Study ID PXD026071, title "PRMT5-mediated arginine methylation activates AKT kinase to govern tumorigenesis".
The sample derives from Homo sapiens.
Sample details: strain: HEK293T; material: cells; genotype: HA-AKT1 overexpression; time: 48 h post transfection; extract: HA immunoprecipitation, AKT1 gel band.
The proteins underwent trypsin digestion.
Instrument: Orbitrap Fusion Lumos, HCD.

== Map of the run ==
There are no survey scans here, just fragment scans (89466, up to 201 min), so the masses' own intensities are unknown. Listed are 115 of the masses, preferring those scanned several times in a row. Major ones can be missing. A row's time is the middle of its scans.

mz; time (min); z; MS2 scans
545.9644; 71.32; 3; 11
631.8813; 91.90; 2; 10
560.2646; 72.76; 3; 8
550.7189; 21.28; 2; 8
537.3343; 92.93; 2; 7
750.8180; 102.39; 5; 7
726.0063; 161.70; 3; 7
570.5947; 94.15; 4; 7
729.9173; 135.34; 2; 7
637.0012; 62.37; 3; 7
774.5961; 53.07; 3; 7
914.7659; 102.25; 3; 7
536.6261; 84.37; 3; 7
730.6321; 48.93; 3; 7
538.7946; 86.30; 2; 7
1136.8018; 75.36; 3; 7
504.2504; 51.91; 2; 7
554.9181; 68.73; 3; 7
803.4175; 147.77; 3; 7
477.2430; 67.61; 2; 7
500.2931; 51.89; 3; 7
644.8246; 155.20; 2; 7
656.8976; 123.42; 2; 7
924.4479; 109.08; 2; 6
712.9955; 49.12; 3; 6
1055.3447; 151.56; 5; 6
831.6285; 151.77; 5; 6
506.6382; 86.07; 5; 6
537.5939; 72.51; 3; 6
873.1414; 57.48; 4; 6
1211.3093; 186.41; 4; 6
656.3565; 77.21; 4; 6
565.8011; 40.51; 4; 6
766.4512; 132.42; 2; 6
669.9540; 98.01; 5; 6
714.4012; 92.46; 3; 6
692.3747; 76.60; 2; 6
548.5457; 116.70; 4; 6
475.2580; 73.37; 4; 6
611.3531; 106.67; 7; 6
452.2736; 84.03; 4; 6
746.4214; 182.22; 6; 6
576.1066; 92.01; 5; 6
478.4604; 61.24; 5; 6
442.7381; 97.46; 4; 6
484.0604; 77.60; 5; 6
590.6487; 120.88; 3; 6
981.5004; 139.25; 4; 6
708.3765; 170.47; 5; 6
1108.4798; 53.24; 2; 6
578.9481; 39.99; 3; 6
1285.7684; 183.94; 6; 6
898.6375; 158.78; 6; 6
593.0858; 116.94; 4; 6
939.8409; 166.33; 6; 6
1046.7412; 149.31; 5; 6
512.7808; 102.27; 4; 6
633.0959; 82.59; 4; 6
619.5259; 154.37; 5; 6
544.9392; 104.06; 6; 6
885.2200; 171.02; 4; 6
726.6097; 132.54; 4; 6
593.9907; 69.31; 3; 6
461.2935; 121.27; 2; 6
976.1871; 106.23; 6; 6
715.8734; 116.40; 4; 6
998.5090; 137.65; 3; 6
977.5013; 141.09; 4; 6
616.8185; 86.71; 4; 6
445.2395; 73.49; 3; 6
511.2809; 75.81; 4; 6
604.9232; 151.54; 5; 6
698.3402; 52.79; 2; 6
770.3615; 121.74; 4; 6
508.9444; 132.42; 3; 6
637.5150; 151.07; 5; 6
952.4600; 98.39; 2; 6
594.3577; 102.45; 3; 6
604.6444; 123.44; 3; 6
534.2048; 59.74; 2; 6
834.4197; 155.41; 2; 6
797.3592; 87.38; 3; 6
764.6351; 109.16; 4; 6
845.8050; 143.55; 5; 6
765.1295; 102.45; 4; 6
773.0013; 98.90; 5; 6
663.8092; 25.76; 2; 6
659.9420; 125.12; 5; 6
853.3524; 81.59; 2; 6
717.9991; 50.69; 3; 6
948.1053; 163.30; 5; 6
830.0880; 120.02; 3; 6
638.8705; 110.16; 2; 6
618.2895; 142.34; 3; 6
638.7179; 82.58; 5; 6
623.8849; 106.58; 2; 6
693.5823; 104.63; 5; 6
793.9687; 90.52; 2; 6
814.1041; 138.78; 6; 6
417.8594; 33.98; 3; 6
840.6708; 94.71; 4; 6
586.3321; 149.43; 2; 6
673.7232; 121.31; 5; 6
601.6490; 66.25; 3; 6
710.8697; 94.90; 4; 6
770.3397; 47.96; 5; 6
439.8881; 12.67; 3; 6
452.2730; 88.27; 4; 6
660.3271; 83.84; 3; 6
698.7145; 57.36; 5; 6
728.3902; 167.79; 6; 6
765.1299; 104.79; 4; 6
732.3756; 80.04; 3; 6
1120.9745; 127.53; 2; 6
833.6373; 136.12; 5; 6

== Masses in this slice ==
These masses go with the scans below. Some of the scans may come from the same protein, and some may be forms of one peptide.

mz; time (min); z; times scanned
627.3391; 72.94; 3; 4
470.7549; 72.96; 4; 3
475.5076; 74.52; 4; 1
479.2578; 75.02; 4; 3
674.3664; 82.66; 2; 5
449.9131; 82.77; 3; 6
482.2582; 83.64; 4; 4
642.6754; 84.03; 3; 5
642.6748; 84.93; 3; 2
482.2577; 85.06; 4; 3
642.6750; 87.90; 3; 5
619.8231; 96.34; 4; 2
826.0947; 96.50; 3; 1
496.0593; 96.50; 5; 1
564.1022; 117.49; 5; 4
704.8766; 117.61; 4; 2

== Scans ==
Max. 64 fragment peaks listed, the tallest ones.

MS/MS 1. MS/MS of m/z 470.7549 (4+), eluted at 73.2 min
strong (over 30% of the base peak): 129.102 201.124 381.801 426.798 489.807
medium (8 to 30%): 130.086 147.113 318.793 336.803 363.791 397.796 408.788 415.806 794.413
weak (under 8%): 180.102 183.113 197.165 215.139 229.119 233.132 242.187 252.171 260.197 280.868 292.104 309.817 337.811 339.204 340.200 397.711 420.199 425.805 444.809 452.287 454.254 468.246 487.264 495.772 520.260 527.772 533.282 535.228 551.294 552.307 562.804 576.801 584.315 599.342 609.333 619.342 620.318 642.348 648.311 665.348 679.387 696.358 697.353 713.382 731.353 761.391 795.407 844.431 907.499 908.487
Match: DIKLENLM(ox)LDKD(-h2o)GHIK (0.45) or DLKLENLM(ox)LDKD(-h2o)GHIK (0.45)
The sequence fits with Ile and with Leu.
Source protein: RAC-alpha serine/threonine-protein kinase (AKT1, P31749) (or a close relative)
Ions assigned (first sequence): 129.102 = y1-18, 130.086 = y1-17, 147.113 = y1, 201.124 = a2, 229.119 = b2, 242.187 = y2-18, 260.197 = y2, 292.104 = D(-h2o)GH internal, 339.204 = b3-18, 340.200 = y6^2, 397.711 = y7^2, 420.199 = KD(-h2o)GH internal, 452.287 = b4-18, 454.254 = y8^2, 495.772 = y9-64^2, 527.772 = y9^2, 533.282 = y5-18, 551.294 = y5, 584.315 = y10^2, 599.342 = b5, 679.387 = y6, 696.358 = b6-17, 697.353 = y12-17^2, 713.382 = b6, 794.413 = y7, 907.499 = y8

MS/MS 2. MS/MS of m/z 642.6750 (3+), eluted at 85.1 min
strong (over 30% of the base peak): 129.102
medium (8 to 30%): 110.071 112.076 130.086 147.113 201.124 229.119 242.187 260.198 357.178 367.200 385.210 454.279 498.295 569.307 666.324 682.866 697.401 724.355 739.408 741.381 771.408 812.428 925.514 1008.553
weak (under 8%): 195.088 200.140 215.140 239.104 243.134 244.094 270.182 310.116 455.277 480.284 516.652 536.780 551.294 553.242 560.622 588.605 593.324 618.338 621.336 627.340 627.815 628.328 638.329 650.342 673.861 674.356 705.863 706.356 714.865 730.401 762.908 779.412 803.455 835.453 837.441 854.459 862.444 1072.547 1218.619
Match: (fo)-DIKLENLM(ox)LDKDGHIK (0.40) or (fo)-DLKLENLM(ox)LDKDGHIK (0.40)
The sequence fits with Ile and with Leu.
Source protein: RAC-alpha serine/threonine-protein kinase (AKT1, P31749) (or a close relative)
Ions assigned (first sequence): 110.071 = imm H, 129.102 = y1-18, 130.086 = y1-17, 147.113 = y1, 195.088 = GH internal, 215.140 = LE-28 internal, 229.119 = a2, 239.104 = b2-18, 242.187 = y2-18, 243.134 = LE internal, 244.094 = EN internal, 260.198 = y2, 310.116 = DGH internal, 357.178 = LEN internal, 367.200 = b3-18, 385.210 = b3, 454.279 = y4, 480.284 = b4-18, 498.295 = b4, 536.780 = y9^2, 551.294 = y5-18, 569.307 = y5, 593.324 = y10^2, 627.340 = b5, 650.342 = y11^2, 682.866 = y12-64^2, 697.401 = y6, 705.863 = y12-18^2, 706.356 = y12-17^2, 714.865 = y12^2, 724.355 = b6-17, 739.408 = y13-64^2, 741.381 = b6, 771.408 = y13^2, 803.455 = y14-64^2, 812.428 = y7, 835.453 = y14^2, 837.441 = b7-17, 854.459 = b7, 925.514 = y8, 1008.553 = y9-64, 1072.547 = y9

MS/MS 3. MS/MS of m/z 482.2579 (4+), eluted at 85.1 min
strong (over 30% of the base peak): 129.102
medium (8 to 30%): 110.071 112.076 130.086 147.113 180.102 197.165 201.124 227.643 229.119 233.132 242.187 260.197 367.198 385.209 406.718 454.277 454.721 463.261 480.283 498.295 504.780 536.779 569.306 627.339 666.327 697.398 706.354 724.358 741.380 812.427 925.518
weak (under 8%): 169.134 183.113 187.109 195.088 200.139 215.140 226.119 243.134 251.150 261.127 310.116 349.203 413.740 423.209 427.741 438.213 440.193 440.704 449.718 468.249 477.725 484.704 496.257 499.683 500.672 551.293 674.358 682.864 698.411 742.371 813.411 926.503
Match: (fo)-DIKLENLM(ox)LDKDGHIK (0.40) or (fo)-DLKLENLM(ox)LDKDGHIK (0.40) or DIK(fo)LENLM(ox)LDKDGHIK (0.05)
Source protein: RAC-alpha serine/threonine-protein kinase (AKT1, P31749) (or a close relative)
Ions assigned (first sequence): 110.071 = imm H, 129.102 = y1-18, 130.086 = y1-17, 147.113 = y1, 195.088 = GH internal, 215.140 = LE-28 internal, 227.643 = y4^2, 229.119 = a2, 233.132 = LM(ox)-28 internal, 242.187 = y2-18, 243.134 = LE internal, 251.150 = HI internal, 260.197 = y2, 261.127 = LM(ox) internal, 310.116 = DGH internal, 349.203 = y6^2, 367.198 = b3-18, 385.209 = b3, 406.718 = y7^2, 427.741 = b7^2, 438.213 = KDGH internal, 454.277 = y4, 463.261 = y8^2, 480.283 = b4-18, 498.295 = b4, 504.780 = y9-64^2, 536.779 = y9^2, 551.293 = y5-18, 569.306 = y5, 627.339 = b5, 697.398 = y6, 706.354 = y12-17^2, 724.358 = b6-17, 741.380 = b6, 812.427 = y7, 925.518 = y8

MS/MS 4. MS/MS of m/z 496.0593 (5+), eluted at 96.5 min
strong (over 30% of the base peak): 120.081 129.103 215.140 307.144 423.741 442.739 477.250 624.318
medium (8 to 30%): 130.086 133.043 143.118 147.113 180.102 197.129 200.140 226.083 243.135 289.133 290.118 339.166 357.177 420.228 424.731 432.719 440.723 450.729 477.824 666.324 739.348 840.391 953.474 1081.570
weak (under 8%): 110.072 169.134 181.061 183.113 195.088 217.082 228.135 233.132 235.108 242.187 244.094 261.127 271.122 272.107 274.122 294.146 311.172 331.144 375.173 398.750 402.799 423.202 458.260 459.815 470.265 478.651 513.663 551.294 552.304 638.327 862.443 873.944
Match: LENLM(ox)LDKDGHIKITDFGLC(cam)K (0.99)
Source protein: RAC-alpha serine/threonine-protein kinase (AKT1, P31749) (or a close relative)
Ions assigned: 110.072 = imm H, 120.081 = imm F, 129.103 = y1-18, 130.086 = y1-17, 133.043 = imm C(cam), 147.113 = y1, 195.088 = GH internal, 200.140 = NL-28 internal, 215.140 = a2, 217.082 = TD internal, 226.083 = EN-18 internal, 228.135 = NL internal, 233.132 = LM(ox)-28 internal, 242.187 = IK internal, 243.135 = b2, 244.094 = EN internal, 261.127 = LM(ox) internal, 274.122 = LC(cam) internal, 289.133 = y2-18, 290.118 = y2-17, 307.144 = y2, 331.144 = GLC(cam) internal, 339.166 = b3-18, 357.177 = b3, 375.173 = NLM(ox) internal, 420.228 = y3, 423.202 = DGHI internal, 458.260 = KITD internal, 470.265 = b4, 477.250 = y4, 624.318 = y5, 739.348 = y6, 840.391 = y7, 873.944 = y15^2, 953.474 = y8, 1081.570 = y9

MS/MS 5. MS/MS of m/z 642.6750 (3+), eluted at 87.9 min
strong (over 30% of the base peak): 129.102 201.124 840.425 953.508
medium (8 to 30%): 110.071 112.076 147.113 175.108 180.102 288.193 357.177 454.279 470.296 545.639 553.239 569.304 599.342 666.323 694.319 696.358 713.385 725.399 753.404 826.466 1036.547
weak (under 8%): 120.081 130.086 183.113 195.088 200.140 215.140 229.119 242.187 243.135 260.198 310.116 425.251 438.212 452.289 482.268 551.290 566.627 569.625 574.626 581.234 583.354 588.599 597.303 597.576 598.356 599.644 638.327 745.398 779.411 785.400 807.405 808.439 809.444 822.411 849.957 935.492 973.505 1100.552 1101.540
Match: DIKLENLM(ox)LDK(fo)DGHIK (0.45) or DLKLENLM(ox)LDK(fo)DGHIK (0.45)
The sequence fits with Ile and with Leu.
Source protein: RAC-alpha serine/threonine-protein kinase (AKT1, P31749) (or a close relative)
Ions assigned (first sequence): 110.071 = imm H, 129.102 = y1-18, 130.086 = y1-17, 147.113 = y1, 195.088 = GH internal, 201.124 = a2, 215.140 = LE-28 internal, 229.119 = b2, 242.187 = y2-18, 243.135 = LE internal, 260.198 = y2, 310.116 = DGH internal, 357.177 = LEN internal, 452.289 = b4-18, 454.279 = y4, 470.296 = b4, 551.290 = y5-18, 569.304 = y5, 599.342 = b5, 696.358 = b6-17, 713.385 = b6, 725.399 = y6, 753.404 = y13-64^2, 785.400 = y13^2, 809.444 = b7-17, 822.411 = y7-18, 826.466 = b7, 840.425 = y7, 935.492 = y8-18, 953.508 = y8, 973.505 = b8, 1036.547 = y9-64, 1100.552 = y9

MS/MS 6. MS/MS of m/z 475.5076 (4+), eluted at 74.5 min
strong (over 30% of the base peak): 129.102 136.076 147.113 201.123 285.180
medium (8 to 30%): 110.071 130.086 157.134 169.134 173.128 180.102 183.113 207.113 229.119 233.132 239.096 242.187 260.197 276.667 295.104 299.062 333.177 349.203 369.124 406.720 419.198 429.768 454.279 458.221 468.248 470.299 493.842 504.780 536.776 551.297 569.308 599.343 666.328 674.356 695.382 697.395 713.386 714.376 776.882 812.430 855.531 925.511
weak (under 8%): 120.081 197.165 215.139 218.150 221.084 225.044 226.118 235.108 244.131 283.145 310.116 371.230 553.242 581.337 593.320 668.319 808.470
Match: DIKLENLM(ox)LDKDGHIK isolated at M+1 (0.85)
Source protein: RAC-alpha serine/threonine-protein kinase (AKT1, P31749) (or a close relative)
Ions assigned: 110.071 = imm H, 129.102 = y1-18, 130.086 = y1-17, 147.113 = y1, 201.123 = a2, 229.119 = b2, 242.187 = y2-18, 260.197 = y2, 310.116 = DGH internal, 349.203 = y6^2, 371.230 = KLE internal, 406.720 = y7^2, 454.279 = y4, 470.299 = b4, 504.780 = y9-64^2, 536.776 = y9^2, 551.297 = y5-18, 569.308 = y5, 581.337 = b5-18, 593.320 = y10^2, 599.343 = b5, 695.382 = b6-18, 697.395 = y6, 713.386 = b6, 808.470 = b7-18, 812.430 = y7, 925.511 = y8

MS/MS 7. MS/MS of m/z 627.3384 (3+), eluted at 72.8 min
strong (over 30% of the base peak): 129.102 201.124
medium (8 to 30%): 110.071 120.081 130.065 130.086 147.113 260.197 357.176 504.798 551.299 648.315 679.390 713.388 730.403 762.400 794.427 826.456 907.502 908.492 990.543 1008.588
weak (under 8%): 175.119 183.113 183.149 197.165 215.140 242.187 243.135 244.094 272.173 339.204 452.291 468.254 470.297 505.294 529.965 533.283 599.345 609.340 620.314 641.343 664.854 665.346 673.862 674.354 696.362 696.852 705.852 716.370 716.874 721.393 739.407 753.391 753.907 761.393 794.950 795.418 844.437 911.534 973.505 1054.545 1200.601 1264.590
Match: DIKLENLM(ox)LDKD(-h2o)GHIK (0.45) or DLKLENLM(ox)LDKD(-h2o)GHIK (0.45)
The sequence fits with Ile and with Leu.
Source protein: RAC-alpha serine/threonine-protein kinase (AKT1, P31749) (or a close relative)
Ions assigned (first sequence): 110.071 = imm H, 129.102 = y1-18, 130.086 = y1-17, 147.113 = y1, 201.124 = a2, 215.140 = LE-28 internal, 242.187 = y2-18, 243.135 = LE internal, 244.094 = EN internal, 260.197 = y2, 339.204 = b3-18, 357.176 = LEN internal, 452.291 = b4-18, 470.297 = b4, 533.283 = y5-18, 551.299 = y5, 599.345 = b5, 609.340 = y11-64^2, 641.343 = y11^2, 665.346 = b11^2, 673.862 = y12-64^2, 679.390 = y6, 696.362 = b6-17, 696.852 = y12-18^2, 705.852 = y12^2, 713.388 = b6, 730.403 = y13-64^2, 753.391 = y13-18^2, 762.400 = y13^2, 794.427 = y7, 826.456 = b7, 907.502 = y8, 973.505 = b8, 990.543 = y9-64, 1054.545 = y9

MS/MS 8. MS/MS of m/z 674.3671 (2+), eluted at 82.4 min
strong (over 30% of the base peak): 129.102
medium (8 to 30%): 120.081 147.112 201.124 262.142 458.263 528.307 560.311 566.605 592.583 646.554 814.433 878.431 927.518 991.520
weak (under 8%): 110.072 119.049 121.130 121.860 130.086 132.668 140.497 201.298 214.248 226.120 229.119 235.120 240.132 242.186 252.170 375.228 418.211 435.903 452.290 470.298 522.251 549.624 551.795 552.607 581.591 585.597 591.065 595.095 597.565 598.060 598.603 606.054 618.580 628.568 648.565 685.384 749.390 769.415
Match: DIKLENLM(ox)LDK (0.50) or DLKLENLM(ox)LDK (0.50)
The sequence fits with Ile and with Leu.
Source protein: RAC-alpha serine/threonine-protein kinase (AKT1, P31749) (or a close relative)
Ions assigned (first sequence): 129.102 = y1-18, 130.086 = y1-17, 147.112 = y1, 201.124 = a2, 229.119 = b2, 262.142 = y2, 375.228 = y3, 452.290 = b4-18, 458.263 = y4-64, 470.298 = b4, 528.307 = y9-64^2, 551.795 = y9-17^2, 560.311 = y9^2, 749.390 = y6, 814.433 = y7-64, 878.431 = y7, 927.518 = y8-64, 991.520 = y8

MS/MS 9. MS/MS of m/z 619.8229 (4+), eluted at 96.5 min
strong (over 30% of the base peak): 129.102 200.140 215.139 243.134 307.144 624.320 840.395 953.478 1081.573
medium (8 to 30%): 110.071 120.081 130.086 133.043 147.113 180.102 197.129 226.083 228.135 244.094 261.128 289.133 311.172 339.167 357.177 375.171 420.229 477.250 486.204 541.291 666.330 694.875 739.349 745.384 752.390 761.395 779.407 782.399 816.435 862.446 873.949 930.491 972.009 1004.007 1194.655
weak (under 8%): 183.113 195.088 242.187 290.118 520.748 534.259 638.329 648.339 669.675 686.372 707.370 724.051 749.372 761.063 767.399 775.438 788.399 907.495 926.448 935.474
Same neutral mass as scan 4, in a different charge state and at about the same time. The peaks in common include that scan's y3, y4, y5, y6, y7, y8, y9 and y15^2.
Match: LENLM(ox)LDKDGHIKITDFGLC(cam)K (0.99)
Source protein: RAC-alpha serine/threonine-protein kinase (AKT1, P31749) (or a close relative)
Ions assigned: 110.071 = imm H, 120.081 = imm F, 129.102 = y1-18, 130.086 = y1-17, 133.043 = imm C(cam), 147.113 = y1, 195.088 = GH internal, 200.140 = NL-28 internal, 215.139 = a2, 226.083 = EN-18 internal, 228.135 = NL internal, 242.187 = IK internal, 243.134 = b2, 244.094 = EN internal, 261.128 = LM(ox) internal, 289.133 = y2-18, 290.118 = y2-17, 307.144 = y2, 339.167 = b3-18, 357.177 = b3, 375.171 = NLM(ox) internal, 420.229 = y3, 477.250 = y4, 541.291 = y9^2, 624.320 = y5, 669.675 = y17^3, 694.875 = y12^2, 707.370 = y18^3, 724.051 = b19^3, 739.349 = y6, 745.384 = y19^3, 752.390 = y13^2, 788.399 = y20^3, 816.435 = y14^2, 840.395 = y7, 873.949 = y15^2, 930.491 = y16^2, 935.474 = y8-18, 953.478 = y8, 972.009 = y17-64^2, 1004.007 = y17^2, 1081.573 = y9, 1194.655 = y10

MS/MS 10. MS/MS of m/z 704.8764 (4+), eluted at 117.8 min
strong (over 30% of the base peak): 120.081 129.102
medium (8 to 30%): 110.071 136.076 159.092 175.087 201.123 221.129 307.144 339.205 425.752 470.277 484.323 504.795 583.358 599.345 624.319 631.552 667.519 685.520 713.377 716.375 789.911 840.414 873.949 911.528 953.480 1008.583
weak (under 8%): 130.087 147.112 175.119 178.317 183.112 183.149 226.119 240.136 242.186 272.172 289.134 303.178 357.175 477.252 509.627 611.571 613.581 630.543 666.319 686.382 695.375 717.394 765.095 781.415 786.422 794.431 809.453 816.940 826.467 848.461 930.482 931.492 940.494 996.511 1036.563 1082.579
Match: DIKLENLMLDKDGHIKITDFGLC(cam)K (0.45) or DLKLENLMLDKDGHIKITDFGLC(cam)K (0.45)
The sequence fits with Ile and with Leu.
Source protein: RAC-alpha serine/threonine-protein kinase (AKT1, P31749) (or a close relative)
Ions assigned (first sequence): 110.071 = imm H, 120.081 = imm F, 129.102 = y1-18, 130.087 = y1-17, 147.112 = y1, 201.123 = a2, 289.134 = y2-18, 307.144 = y2, 339.205 = b3-18, 357.175 = LEN internal, 477.252 = y4, 599.345 = b5, 624.319 = y5, 695.375 = b6-18, 713.377 = b6, 809.453 = b7-17, 826.467 = b7, 873.949 = y15^2, 930.482 = y16^2, 940.494 = b8-17, 953.480 = y8

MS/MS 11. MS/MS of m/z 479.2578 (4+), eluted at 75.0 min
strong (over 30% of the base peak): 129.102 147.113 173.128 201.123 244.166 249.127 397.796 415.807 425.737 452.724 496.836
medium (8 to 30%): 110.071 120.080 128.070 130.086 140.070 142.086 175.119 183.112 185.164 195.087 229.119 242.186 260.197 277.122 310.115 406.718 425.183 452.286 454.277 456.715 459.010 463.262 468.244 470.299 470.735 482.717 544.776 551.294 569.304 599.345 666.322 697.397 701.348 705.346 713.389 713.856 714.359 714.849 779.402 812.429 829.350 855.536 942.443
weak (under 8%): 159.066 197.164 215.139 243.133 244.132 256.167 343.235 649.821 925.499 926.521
Match: DIKLENLM(diox)LDKDGHIK (0.45) or DLKLENLM(diox)LDKDGHIK (0.45)
The sequence fits with Ile and with Leu.
Source protein: RAC-alpha serine/threonine-protein kinase (AKT1, P31749) (or a close relative)
Ions assigned (first sequence): 110.071 = imm H, 129.102 = y1-18, 130.086 = y1-17, 147.113 = y1, 201.123 = a2, 229.119 = b2, 242.186 = y2-18, 260.197 = y2, 310.115 = DGH internal, 406.718 = y7^2, 452.286 = b4-18, 454.277 = y4, 463.262 = y8^2, 470.299 = b4, 544.776 = y9^2, 551.294 = y5-18, 569.304 = y5, 599.345 = b5, 649.821 = y11-17^2, 697.397 = y6, 713.389 = b6, 713.856 = y12-18^2, 714.359 = y12-18^2 iso1, 779.402 = y13^2, 812.429 = y7, 925.499 = y8

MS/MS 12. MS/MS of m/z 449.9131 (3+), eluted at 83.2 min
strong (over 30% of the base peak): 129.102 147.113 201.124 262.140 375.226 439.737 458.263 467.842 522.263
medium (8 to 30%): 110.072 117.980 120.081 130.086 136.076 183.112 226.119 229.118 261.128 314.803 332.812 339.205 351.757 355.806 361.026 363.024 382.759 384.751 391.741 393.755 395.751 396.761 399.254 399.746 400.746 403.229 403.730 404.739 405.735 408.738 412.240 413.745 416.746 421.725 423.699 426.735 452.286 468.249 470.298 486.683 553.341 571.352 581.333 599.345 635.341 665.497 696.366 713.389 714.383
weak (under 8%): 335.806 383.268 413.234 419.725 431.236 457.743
Match: DIKLENLM(ox)LDK (0.50) or DLKLENLM(ox)LDK (0.50)
The sequence fits with Ile and with Leu.
Source protein: RAC-alpha serine/threonine-protein kinase (AKT1, P31749) (or a close relative)
Ions assigned (first sequence): 129.102 = y1-18, 130.086 = y1-17, 147.113 = y1, 201.124 = a2, 229.118 = b2, 262.140 = y2, 339.205 = b3-18, 375.226 = y3, 404.739 = b7-18^2, 413.745 = b7^2, 452.286 = b4-18, 458.263 = y4-64, 470.298 = b4, 522.263 = y4, 581.333 = b5-18, 599.345 = b5, 635.341 = y5, 696.366 = b6-17, 713.389 = b6

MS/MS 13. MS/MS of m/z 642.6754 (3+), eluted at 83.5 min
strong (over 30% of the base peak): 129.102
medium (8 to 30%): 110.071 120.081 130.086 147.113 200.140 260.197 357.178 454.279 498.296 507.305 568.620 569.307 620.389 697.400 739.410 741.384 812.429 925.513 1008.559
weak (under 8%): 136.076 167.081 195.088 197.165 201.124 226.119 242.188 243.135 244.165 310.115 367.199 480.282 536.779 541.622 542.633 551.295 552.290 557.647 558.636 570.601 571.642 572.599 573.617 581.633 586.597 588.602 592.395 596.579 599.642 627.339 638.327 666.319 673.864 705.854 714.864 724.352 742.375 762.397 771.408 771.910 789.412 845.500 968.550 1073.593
Match: (fo)-DIKLENLM(ox)LDKDGHIK (0.75) or DIK(fo)LENLM(ox)LDKDGHIK (0.05) or DLK(fo)LENLM(ox)LDKDGHIK (0.05)
Source protein: RAC-alpha serine/threonine-protein kinase (AKT1, P31749) (or a close relative)
Ions assigned (first sequence): 110.071 = imm H, 129.102 = y1-18, 130.086 = y1-17, 147.113 = y1, 242.188 = y2-18, 260.197 = y2, 310.115 = DGH internal, 357.178 = LEN internal, 367.199 = b3-18, 454.279 = y4, 480.282 = b4-18, 498.296 = b4, 536.779 = y9^2, 551.295 = y5-18, 569.307 = y5, 627.339 = b5, 697.400 = y6, 705.854 = y12-18^2, 714.864 = y12^2, 724.352 = b6-17, 739.410 = y13-64^2, 741.384 = b6, 762.397 = y13-18^2, 771.408 = y13^2, 771.910 = y13^2 iso1, 812.429 = y7, 925.513 = y8

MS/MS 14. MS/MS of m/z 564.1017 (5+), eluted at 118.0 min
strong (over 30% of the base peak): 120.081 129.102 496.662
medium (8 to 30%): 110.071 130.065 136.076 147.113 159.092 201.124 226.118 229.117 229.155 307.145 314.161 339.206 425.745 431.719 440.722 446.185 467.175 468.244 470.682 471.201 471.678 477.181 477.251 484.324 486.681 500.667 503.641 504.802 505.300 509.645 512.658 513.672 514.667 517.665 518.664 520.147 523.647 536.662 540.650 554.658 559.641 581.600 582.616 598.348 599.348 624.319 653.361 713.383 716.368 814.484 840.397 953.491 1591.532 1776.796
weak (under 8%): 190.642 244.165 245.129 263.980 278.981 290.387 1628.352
Match: DIKLENLMLDKDGHIKITDFGLC(cam)K (0.45) or DLKLENLMLDKDGHIKITDFGLC(cam)K (0.45)
The sequence fits with Ile and with Leu.
Source protein: RAC-alpha serine/threonine-protein kinase (AKT1, P31749) (or a close relative)
Ions assigned (first sequence): 110.071 = imm H, 120.081 = imm F, 129.102 = y1-18, 147.113 = y1, 201.124 = a2, 229.117 = b2, 307.145 = y2, 339.206 = b3-18, 468.244 = y8-18^2, 477.251 = y4, 599.348 = b5, 624.319 = y5, 713.383 = b6, 840.397 = y7

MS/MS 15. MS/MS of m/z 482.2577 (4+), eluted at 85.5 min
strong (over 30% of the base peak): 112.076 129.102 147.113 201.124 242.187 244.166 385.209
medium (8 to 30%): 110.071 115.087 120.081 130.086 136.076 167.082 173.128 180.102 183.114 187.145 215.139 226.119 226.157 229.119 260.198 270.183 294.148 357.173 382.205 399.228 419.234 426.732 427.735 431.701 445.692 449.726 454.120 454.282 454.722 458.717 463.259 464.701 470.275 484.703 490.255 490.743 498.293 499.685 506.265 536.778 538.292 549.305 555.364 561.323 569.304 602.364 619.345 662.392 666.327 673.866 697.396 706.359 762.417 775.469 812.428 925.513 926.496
Match: DIK(fo)LENLM(ox)LDKDGHIK (0.35) or DLK(fo)LENLM(ox)LDKDGHIK (0.35) or (fo)-DIKLENLM(ox)LDKDGHIK (0.15)
Source protein: RAC-alpha serine/threonine-protein kinase (AKT1, P31749) (or a close relative)
Ions assigned (first sequence): 110.071 = imm H, 129.102 = y1-18, 130.086 = y1-17, 147.113 = y1, 201.124 = a2, 229.119 = b2, 242.187 = y2-18, 260.198 = y2, 385.209 = b3, 427.735 = b7^2, 454.282 = y4, 463.259 = y8^2, 498.293 = b4, 536.778 = y9^2, 569.304 = y5, 697.396 = y6, 812.428 = y7, 925.513 = y8

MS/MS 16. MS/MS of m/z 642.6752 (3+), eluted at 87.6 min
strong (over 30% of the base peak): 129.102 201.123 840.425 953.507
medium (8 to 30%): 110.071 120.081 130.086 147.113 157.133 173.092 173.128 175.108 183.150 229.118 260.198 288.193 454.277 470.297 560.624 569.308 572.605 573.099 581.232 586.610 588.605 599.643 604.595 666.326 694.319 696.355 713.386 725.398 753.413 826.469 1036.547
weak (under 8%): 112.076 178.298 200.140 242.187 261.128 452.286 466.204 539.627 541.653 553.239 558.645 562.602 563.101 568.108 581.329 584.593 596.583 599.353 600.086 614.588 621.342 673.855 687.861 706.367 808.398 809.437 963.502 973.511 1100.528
Match: DIKLENLM(ox)LDK(fo)DGHIK (0.45) or DLKLENLM(ox)LDK(fo)DGHIK (0.45)
The sequence fits with Ile and with Leu.
Source protein: RAC-alpha serine/threonine-protein kinase (AKT1, P31749) (or a close relative)
Ions assigned (first sequence): 110.071 = imm H, 129.102 = y1-18, 130.086 = y1-17, 147.113 = y1, 201.123 = a2, 229.118 = b2, 242.187 = y2-18, 260.198 = y2, 261.128 = LM(ox) internal, 452.286 = b4-18, 454.277 = y4, 466.204 = K(fo)DGH internal, 470.297 = b4, 569.308 = y5, 581.329 = b5-18, 621.342 = precursor-64^3, 696.355 = b6-17, 713.386 = b6, 725.398 = y6, 809.437 = b7-17, 826.469 = b7, 840.425 = y7, 953.507 = y8, 963.502 = precursor^2, 973.511 = b8, 1036.547 = y9-64

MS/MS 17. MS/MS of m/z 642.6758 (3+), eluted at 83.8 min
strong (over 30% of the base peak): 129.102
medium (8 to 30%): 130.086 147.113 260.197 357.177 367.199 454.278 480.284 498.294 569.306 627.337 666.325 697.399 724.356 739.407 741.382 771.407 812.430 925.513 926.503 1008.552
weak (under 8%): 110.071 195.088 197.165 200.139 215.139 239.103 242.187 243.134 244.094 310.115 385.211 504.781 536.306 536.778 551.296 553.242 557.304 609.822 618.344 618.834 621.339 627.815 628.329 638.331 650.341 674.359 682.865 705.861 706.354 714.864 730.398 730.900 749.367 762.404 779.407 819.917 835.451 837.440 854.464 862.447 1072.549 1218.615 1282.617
Match: (fo)-DIKLENLM(ox)LDKDGHIK (0.40) or (fo)-DLKLENLM(ox)LDKDGHIK (0.40)
The sequence fits with Ile and with Leu.
Source protein: RAC-alpha serine/threonine-protein kinase (AKT1, P31749) (or a close relative)
Ions assigned (first sequence): 110.071 = imm H, 129.102 = y1-18, 130.086 = y1-17, 147.113 = y1, 195.088 = GH internal, 215.139 = LE-28 internal, 239.103 = b2-18, 242.187 = y2-18, 243.134 = LE internal, 244.094 = EN internal, 260.197 = y2, 310.115 = DGH internal, 357.177 = LEN internal, 367.199 = b3-18, 385.211 = b3, 454.278 = y4, 480.284 = b4-18, 498.294 = b4, 504.781 = y9-64^2, 536.778 = y9^2, 551.296 = y5-18, 557.304 = y14^3, 569.306 = y5, 618.344 = y11-64^2, 621.339 = precursor-64^3, 627.337 = b5, 650.341 = y11^2, 682.865 = y12-64^2, 697.399 = y6, 705.861 = y12-18^2, 706.354 = y12-17^2, 714.864 = y12^2, 724.356 = b6-17, 739.407 = y13-64^2, 741.382 = b6, 762.404 = y13-18^2, 771.407 = y13^2, 812.430 = y7, 835.451 = y14^2, 837.440 = b7-17, 854.464 = b7, 925.513 = y8, 1008.552 = y9-64, 1072.549 = y9

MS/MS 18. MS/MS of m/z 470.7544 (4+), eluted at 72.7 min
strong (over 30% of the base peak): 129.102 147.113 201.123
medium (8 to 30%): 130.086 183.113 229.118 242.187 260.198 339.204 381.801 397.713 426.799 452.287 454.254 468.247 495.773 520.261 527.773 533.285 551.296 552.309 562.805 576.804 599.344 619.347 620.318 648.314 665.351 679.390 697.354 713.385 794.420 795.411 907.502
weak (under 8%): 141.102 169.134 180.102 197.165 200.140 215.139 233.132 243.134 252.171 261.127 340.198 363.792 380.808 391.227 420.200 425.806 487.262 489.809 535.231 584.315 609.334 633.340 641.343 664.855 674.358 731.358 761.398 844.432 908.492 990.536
Match: DIKLENLM(ox)LDKD(-h2o)GHIK (0.45) or DLKLENLM(ox)LDKD(-h2o)GHIK (0.45)
The sequence fits with Ile and with Leu.
Source protein: RAC-alpha serine/threonine-protein kinase (AKT1, P31749) (or a close relative)
Ions assigned (first sequence): 129.102 = y1-18, 130.086 = y1-17, 147.113 = y1, 201.123 = a2, 215.139 = LE-28 internal, 229.118 = b2, 233.132 = LM(ox)-28 internal, 242.187 = y2-18, 243.134 = LE internal, 260.198 = y2, 261.127 = LM(ox) internal, 339.204 = b3-18, 340.198 = y6^2, 397.713 = y7^2, 420.200 = KD(-h2o)GH internal, 452.287 = b4-18, 454.254 = y8^2, 487.262 = b8^2, 495.773 = y9-64^2, 527.773 = y9^2, 533.285 = y5-18, 551.296 = y5, 584.315 = y10^2, 599.344 = b5, 609.334 = y11-64^2, 641.343 = y11^2, 665.351 = b11^2, 679.390 = y6, 697.354 = y12-17^2, 713.385 = b6, 794.420 = y7, 907.502 = y8, 990.536 = y9-64

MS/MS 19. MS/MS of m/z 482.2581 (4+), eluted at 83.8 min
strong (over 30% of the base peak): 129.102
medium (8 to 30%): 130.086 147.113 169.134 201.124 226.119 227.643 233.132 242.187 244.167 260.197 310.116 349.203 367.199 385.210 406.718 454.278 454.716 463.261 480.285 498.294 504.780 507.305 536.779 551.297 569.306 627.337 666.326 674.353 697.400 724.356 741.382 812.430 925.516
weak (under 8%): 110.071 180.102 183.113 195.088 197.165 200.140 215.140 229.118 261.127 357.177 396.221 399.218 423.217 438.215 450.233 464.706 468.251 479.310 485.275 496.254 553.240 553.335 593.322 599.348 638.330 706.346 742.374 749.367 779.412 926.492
Match: (fo)-DIKLENLM(ox)LDKDGHIK (0.40) or (fo)-DLKLENLM(ox)LDKDGHIK (0.40)
The sequence fits with Ile and with Leu.
Source protein: RAC-alpha serine/threonine-protein kinase (AKT1, P31749) (or a close relative)
Ions assigned (first sequence): 110.071 = imm H, 129.102 = y1-18, 130.086 = y1-17, 147.113 = y1, 195.088 = GH internal, 227.643 = y4^2, 229.118 = a2, 233.132 = LM(ox)-28 internal, 242.187 = y2-18, 260.197 = y2, 261.127 = LM(ox) internal, 310.116 = DGH internal, 349.203 = y6^2, 357.177 = LEN internal, 367.199 = b3-18, 385.210 = b3, 406.718 = y7^2, 438.215 = KDGH internal, 454.278 = y4, 463.261 = y8^2, 480.285 = b4-18, 485.275 = KLEN internal, 498.294 = b4, 504.780 = y9-64^2, 536.779 = y9^2, 551.297 = y5-18, 569.306 = y5, 593.322 = y10^2, 627.337 = b5, 697.400 = y6, 706.346 = y12-17^2, 724.356 = b6-17, 741.382 = b6, 812.430 = y7, 925.516 = y8

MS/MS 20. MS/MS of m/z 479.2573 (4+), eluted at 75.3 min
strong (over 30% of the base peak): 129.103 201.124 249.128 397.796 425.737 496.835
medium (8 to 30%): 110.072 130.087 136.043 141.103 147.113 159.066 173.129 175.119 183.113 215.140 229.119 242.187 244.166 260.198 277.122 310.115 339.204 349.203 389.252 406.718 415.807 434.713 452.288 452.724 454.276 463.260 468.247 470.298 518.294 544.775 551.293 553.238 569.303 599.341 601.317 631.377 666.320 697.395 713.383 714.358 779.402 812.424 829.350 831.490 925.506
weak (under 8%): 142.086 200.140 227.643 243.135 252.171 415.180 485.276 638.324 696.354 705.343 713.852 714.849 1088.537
Match: DIKLENLM(diox)LDKDGHIK (0.45) or DLKLENLM(diox)LDKDGHIK (0.45)
The sequence fits with Ile and with Leu.
Source protein: RAC-alpha serine/threonine-protein kinase (AKT1, P31749) (or a close relative)
Ions assigned (first sequence): 110.072 = imm H, 129.103 = y1-18, 130.087 = y1-17, 147.113 = y1, 201.124 = a2, 215.140 = LE-28 internal, 227.643 = y4^2, 229.119 = b2, 242.187 = y2-18, 243.135 = LE internal, 249.128 = LM(diox)-28 internal, 260.198 = y2, 277.122 = LM(diox) internal, 310.115 = DGH internal, 339.204 = b3-18, 349.203 = y6^2, 406.718 = y7^2, 452.288 = b4-18, 454.276 = y4, 463.260 = y8^2, 470.298 = b4, 485.276 = KLEN internal, 544.775 = y9^2, 551.293 = y5-18, 569.303 = y5, 599.341 = b5, 601.317 = y10^2, 696.354 = b6-17, 697.395 = y6, 713.383 = b6, 713.852 = y12-18^2, 779.402 = y13^2, 812.424 = y7, 925.506 = y8, 1088.537 = y9

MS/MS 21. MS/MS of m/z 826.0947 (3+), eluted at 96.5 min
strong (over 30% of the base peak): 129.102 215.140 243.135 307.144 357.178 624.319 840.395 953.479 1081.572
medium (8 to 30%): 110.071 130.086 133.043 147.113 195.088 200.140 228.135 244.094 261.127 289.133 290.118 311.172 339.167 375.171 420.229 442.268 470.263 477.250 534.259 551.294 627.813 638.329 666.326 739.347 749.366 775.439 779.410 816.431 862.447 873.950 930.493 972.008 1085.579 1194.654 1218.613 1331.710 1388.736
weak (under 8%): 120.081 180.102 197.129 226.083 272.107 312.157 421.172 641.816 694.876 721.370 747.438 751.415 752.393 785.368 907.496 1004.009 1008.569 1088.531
Same neutral mass as scan 9, at another charge and at about the same time. Shared peaks include scan 9's y9, y10, y12^2, y13^2, y14^2, y15^2, y16^2 and y17^2.
Match: LENLM(ox)LDKDGHIKITDFGLC(cam)K (0.99)
Source protein: RAC-alpha serine/threonine-protein kinase (AKT1, P31749) (or a close relative)
Ions assigned: 110.071 = imm H, 120.081 = imm F, 129.102 = y1-18, 130.086 = y1-17, 133.043 = imm C(cam), 147.113 = y1, 195.088 = GH internal, 200.140 = NL-28 internal, 215.140 = a2, 226.083 = EN-18 internal, 228.135 = NL internal, 243.135 = b2, 244.094 = EN internal, 261.127 = LM(ox) internal, 289.133 = y2-18, 290.118 = y2-17, 307.144 = y2, 339.167 = b3-18, 357.178 = b3, 375.171 = NLM(ox) internal, 420.229 = y3, 421.172 = TDFG internal, 442.268 = a4, 470.263 = b4, 477.250 = y4, 624.319 = y5, 641.816 = b11^2, 694.876 = y12^2, 739.347 = y6, 752.393 = y13^2, 816.431 = y14^2, 840.395 = y7, 873.950 = y15^2, 930.493 = y16^2, 953.479 = y8, 972.008 = y17-64^2, 1004.009 = y17^2, 1081.572 = y9, 1085.579 = b19^2, 1088.531 = b9, 1194.654 = y10, 1218.613 = b11-64, 1331.710 = y11, 1388.736 = y12

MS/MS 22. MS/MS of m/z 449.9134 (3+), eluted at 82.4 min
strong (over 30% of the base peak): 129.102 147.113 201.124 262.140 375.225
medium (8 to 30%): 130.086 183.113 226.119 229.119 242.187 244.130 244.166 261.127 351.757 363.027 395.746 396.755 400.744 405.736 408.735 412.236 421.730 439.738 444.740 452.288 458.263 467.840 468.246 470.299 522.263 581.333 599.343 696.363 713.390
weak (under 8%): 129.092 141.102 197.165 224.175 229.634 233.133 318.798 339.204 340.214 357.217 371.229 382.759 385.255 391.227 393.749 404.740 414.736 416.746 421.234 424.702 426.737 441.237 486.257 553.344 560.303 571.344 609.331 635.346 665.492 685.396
Match: DIKLENLM(ox)LDK (0.50) or DLKLENLM(ox)LDK (0.50)
The sequence fits with Ile and with Leu.
Source protein: RAC-alpha serine/threonine-protein kinase (AKT1, P31749) (or a close relative)
Ions assigned (first sequence): 129.102 = y1-18, 130.086 = y1-17, 147.113 = y1, 201.124 = a2, 229.119 = b2, 233.133 = LM(ox)-28 internal, 242.187 = IK internal, 244.130 = y2-18, 261.127 = LM(ox) internal, 262.140 = y2, 339.204 = b3-18, 357.217 = b3, 371.229 = KLE internal, 375.225 = y3, 452.288 = b4-18, 458.263 = y4-64, 470.299 = b4, 522.263 = y4, 560.303 = y9^2, 571.344 = a5, 581.333 = b5-18, 599.343 = b5, 635.346 = y5, 685.396 = a6, 696.363 = b6-17, 713.390 = b6

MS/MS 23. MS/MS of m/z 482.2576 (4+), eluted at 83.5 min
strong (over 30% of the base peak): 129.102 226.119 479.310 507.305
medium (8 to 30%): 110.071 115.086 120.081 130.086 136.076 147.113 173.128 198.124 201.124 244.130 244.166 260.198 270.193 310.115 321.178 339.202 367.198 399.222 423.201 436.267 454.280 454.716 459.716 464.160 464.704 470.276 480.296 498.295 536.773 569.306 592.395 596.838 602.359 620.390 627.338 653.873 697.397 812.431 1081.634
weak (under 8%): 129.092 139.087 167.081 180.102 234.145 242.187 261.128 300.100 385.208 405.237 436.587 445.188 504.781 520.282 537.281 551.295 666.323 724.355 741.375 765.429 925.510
Match: (fo)-DIKLENLM(ox)LDKDGHIK (0.85)
Source protein: RAC-alpha serine/threonine-protein kinase (AKT1, P31749) (or a close relative)
Ions assigned: 110.071 = imm H, 129.102 = y1-18, 130.086 = y1-17, 147.113 = y1, 242.187 = y2-18, 260.198 = y2, 310.115 = DGH internal, 367.198 = b3-18, 385.208 = b3, 423.201 = DGHI internal, 436.267 = y4-18, 454.280 = y4, 498.295 = b4, 504.781 = y9-64^2, 536.773 = y9^2, 551.295 = y5-18, 569.306 = y5, 627.338 = b5, 697.397 = y6, 724.355 = b6-17, 741.375 = b6, 812.431 = y7, 925.510 = y8

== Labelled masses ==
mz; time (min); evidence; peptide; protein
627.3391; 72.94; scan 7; DIKLENLM(ox)LDKD(-h2o)GHIK (I or L uncertain); AKT1 (or a close relative)
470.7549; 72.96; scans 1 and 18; DIKLENLM(ox)LDKD(-h2o)GHIK (I or L uncertain); AKT1 (or a close relative)
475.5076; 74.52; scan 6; DIKLENLM(ox)LDKDGHIK isolated at M+1; AKT1 (or a close relative)
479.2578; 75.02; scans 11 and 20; DIKLENLM(diox)LDKDGHIK (I or L uncertain); AKT1 (or a close relative)
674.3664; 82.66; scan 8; DIKLENLM(ox)LDK (I or L uncertain); AKT1 (or a close relative)
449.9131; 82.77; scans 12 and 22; DIKLENLM(ox)LDK (I or L uncertain); AKT1 (or a close relative)
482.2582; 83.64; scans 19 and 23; (fo)-DIKLENLM(ox)LDKDGHIK; AKT1 (or a close relative)
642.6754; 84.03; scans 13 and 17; (fo)-DIKLENLM(ox)LDKDGHIK (site uncertain); AKT1 (or a close relative)
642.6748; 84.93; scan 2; (fo)-DIKLENLM(ox)LDKDGHIK (I or L uncertain); AKT1 (or a close relative)
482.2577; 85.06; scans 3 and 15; (fo)-DIKLENLM(ox)LDKDGHIK (site uncertain); AKT1 (or a close relative)
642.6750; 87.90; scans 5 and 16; DIKLENLM(ox)LDK(fo)DGHIK (I or L uncertain); AKT1 (or a close relative)
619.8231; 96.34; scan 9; LENLM(ox)LDKDGHIKITDFGLC(cam)K; AKT1 (or a close relative)
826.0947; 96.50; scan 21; LENLM(ox)LDKDGHIKITDFGLC(cam)K; AKT1 (or a close relative)
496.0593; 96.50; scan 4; LENLM(ox)LDKDGHIKITDFGLC(cam)K; AKT1 (or a close relative)
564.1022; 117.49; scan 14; DIKLENLMLDKDGHIKITDFGLC(cam)K (I or L uncertain); AKT1 (or a close relative)
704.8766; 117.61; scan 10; DIKLENLMLDKDGHIKITDFGLC(cam)K (I or L uncertain); AKT1 (or a close relative)

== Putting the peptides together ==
- Scans 1, 2, 3, 4, 5, 6, 7, 8, 9, 10, 11, 12, 13, 14, 15, 16, 17, 18, 19, 20, 21, 22 and 23: 4 peptides of RAC-alpha serine/threonine-protein kinase (AKT1, P31749). These scans cover residues 274-297 of its 480 residues. Each could also come from a close relative.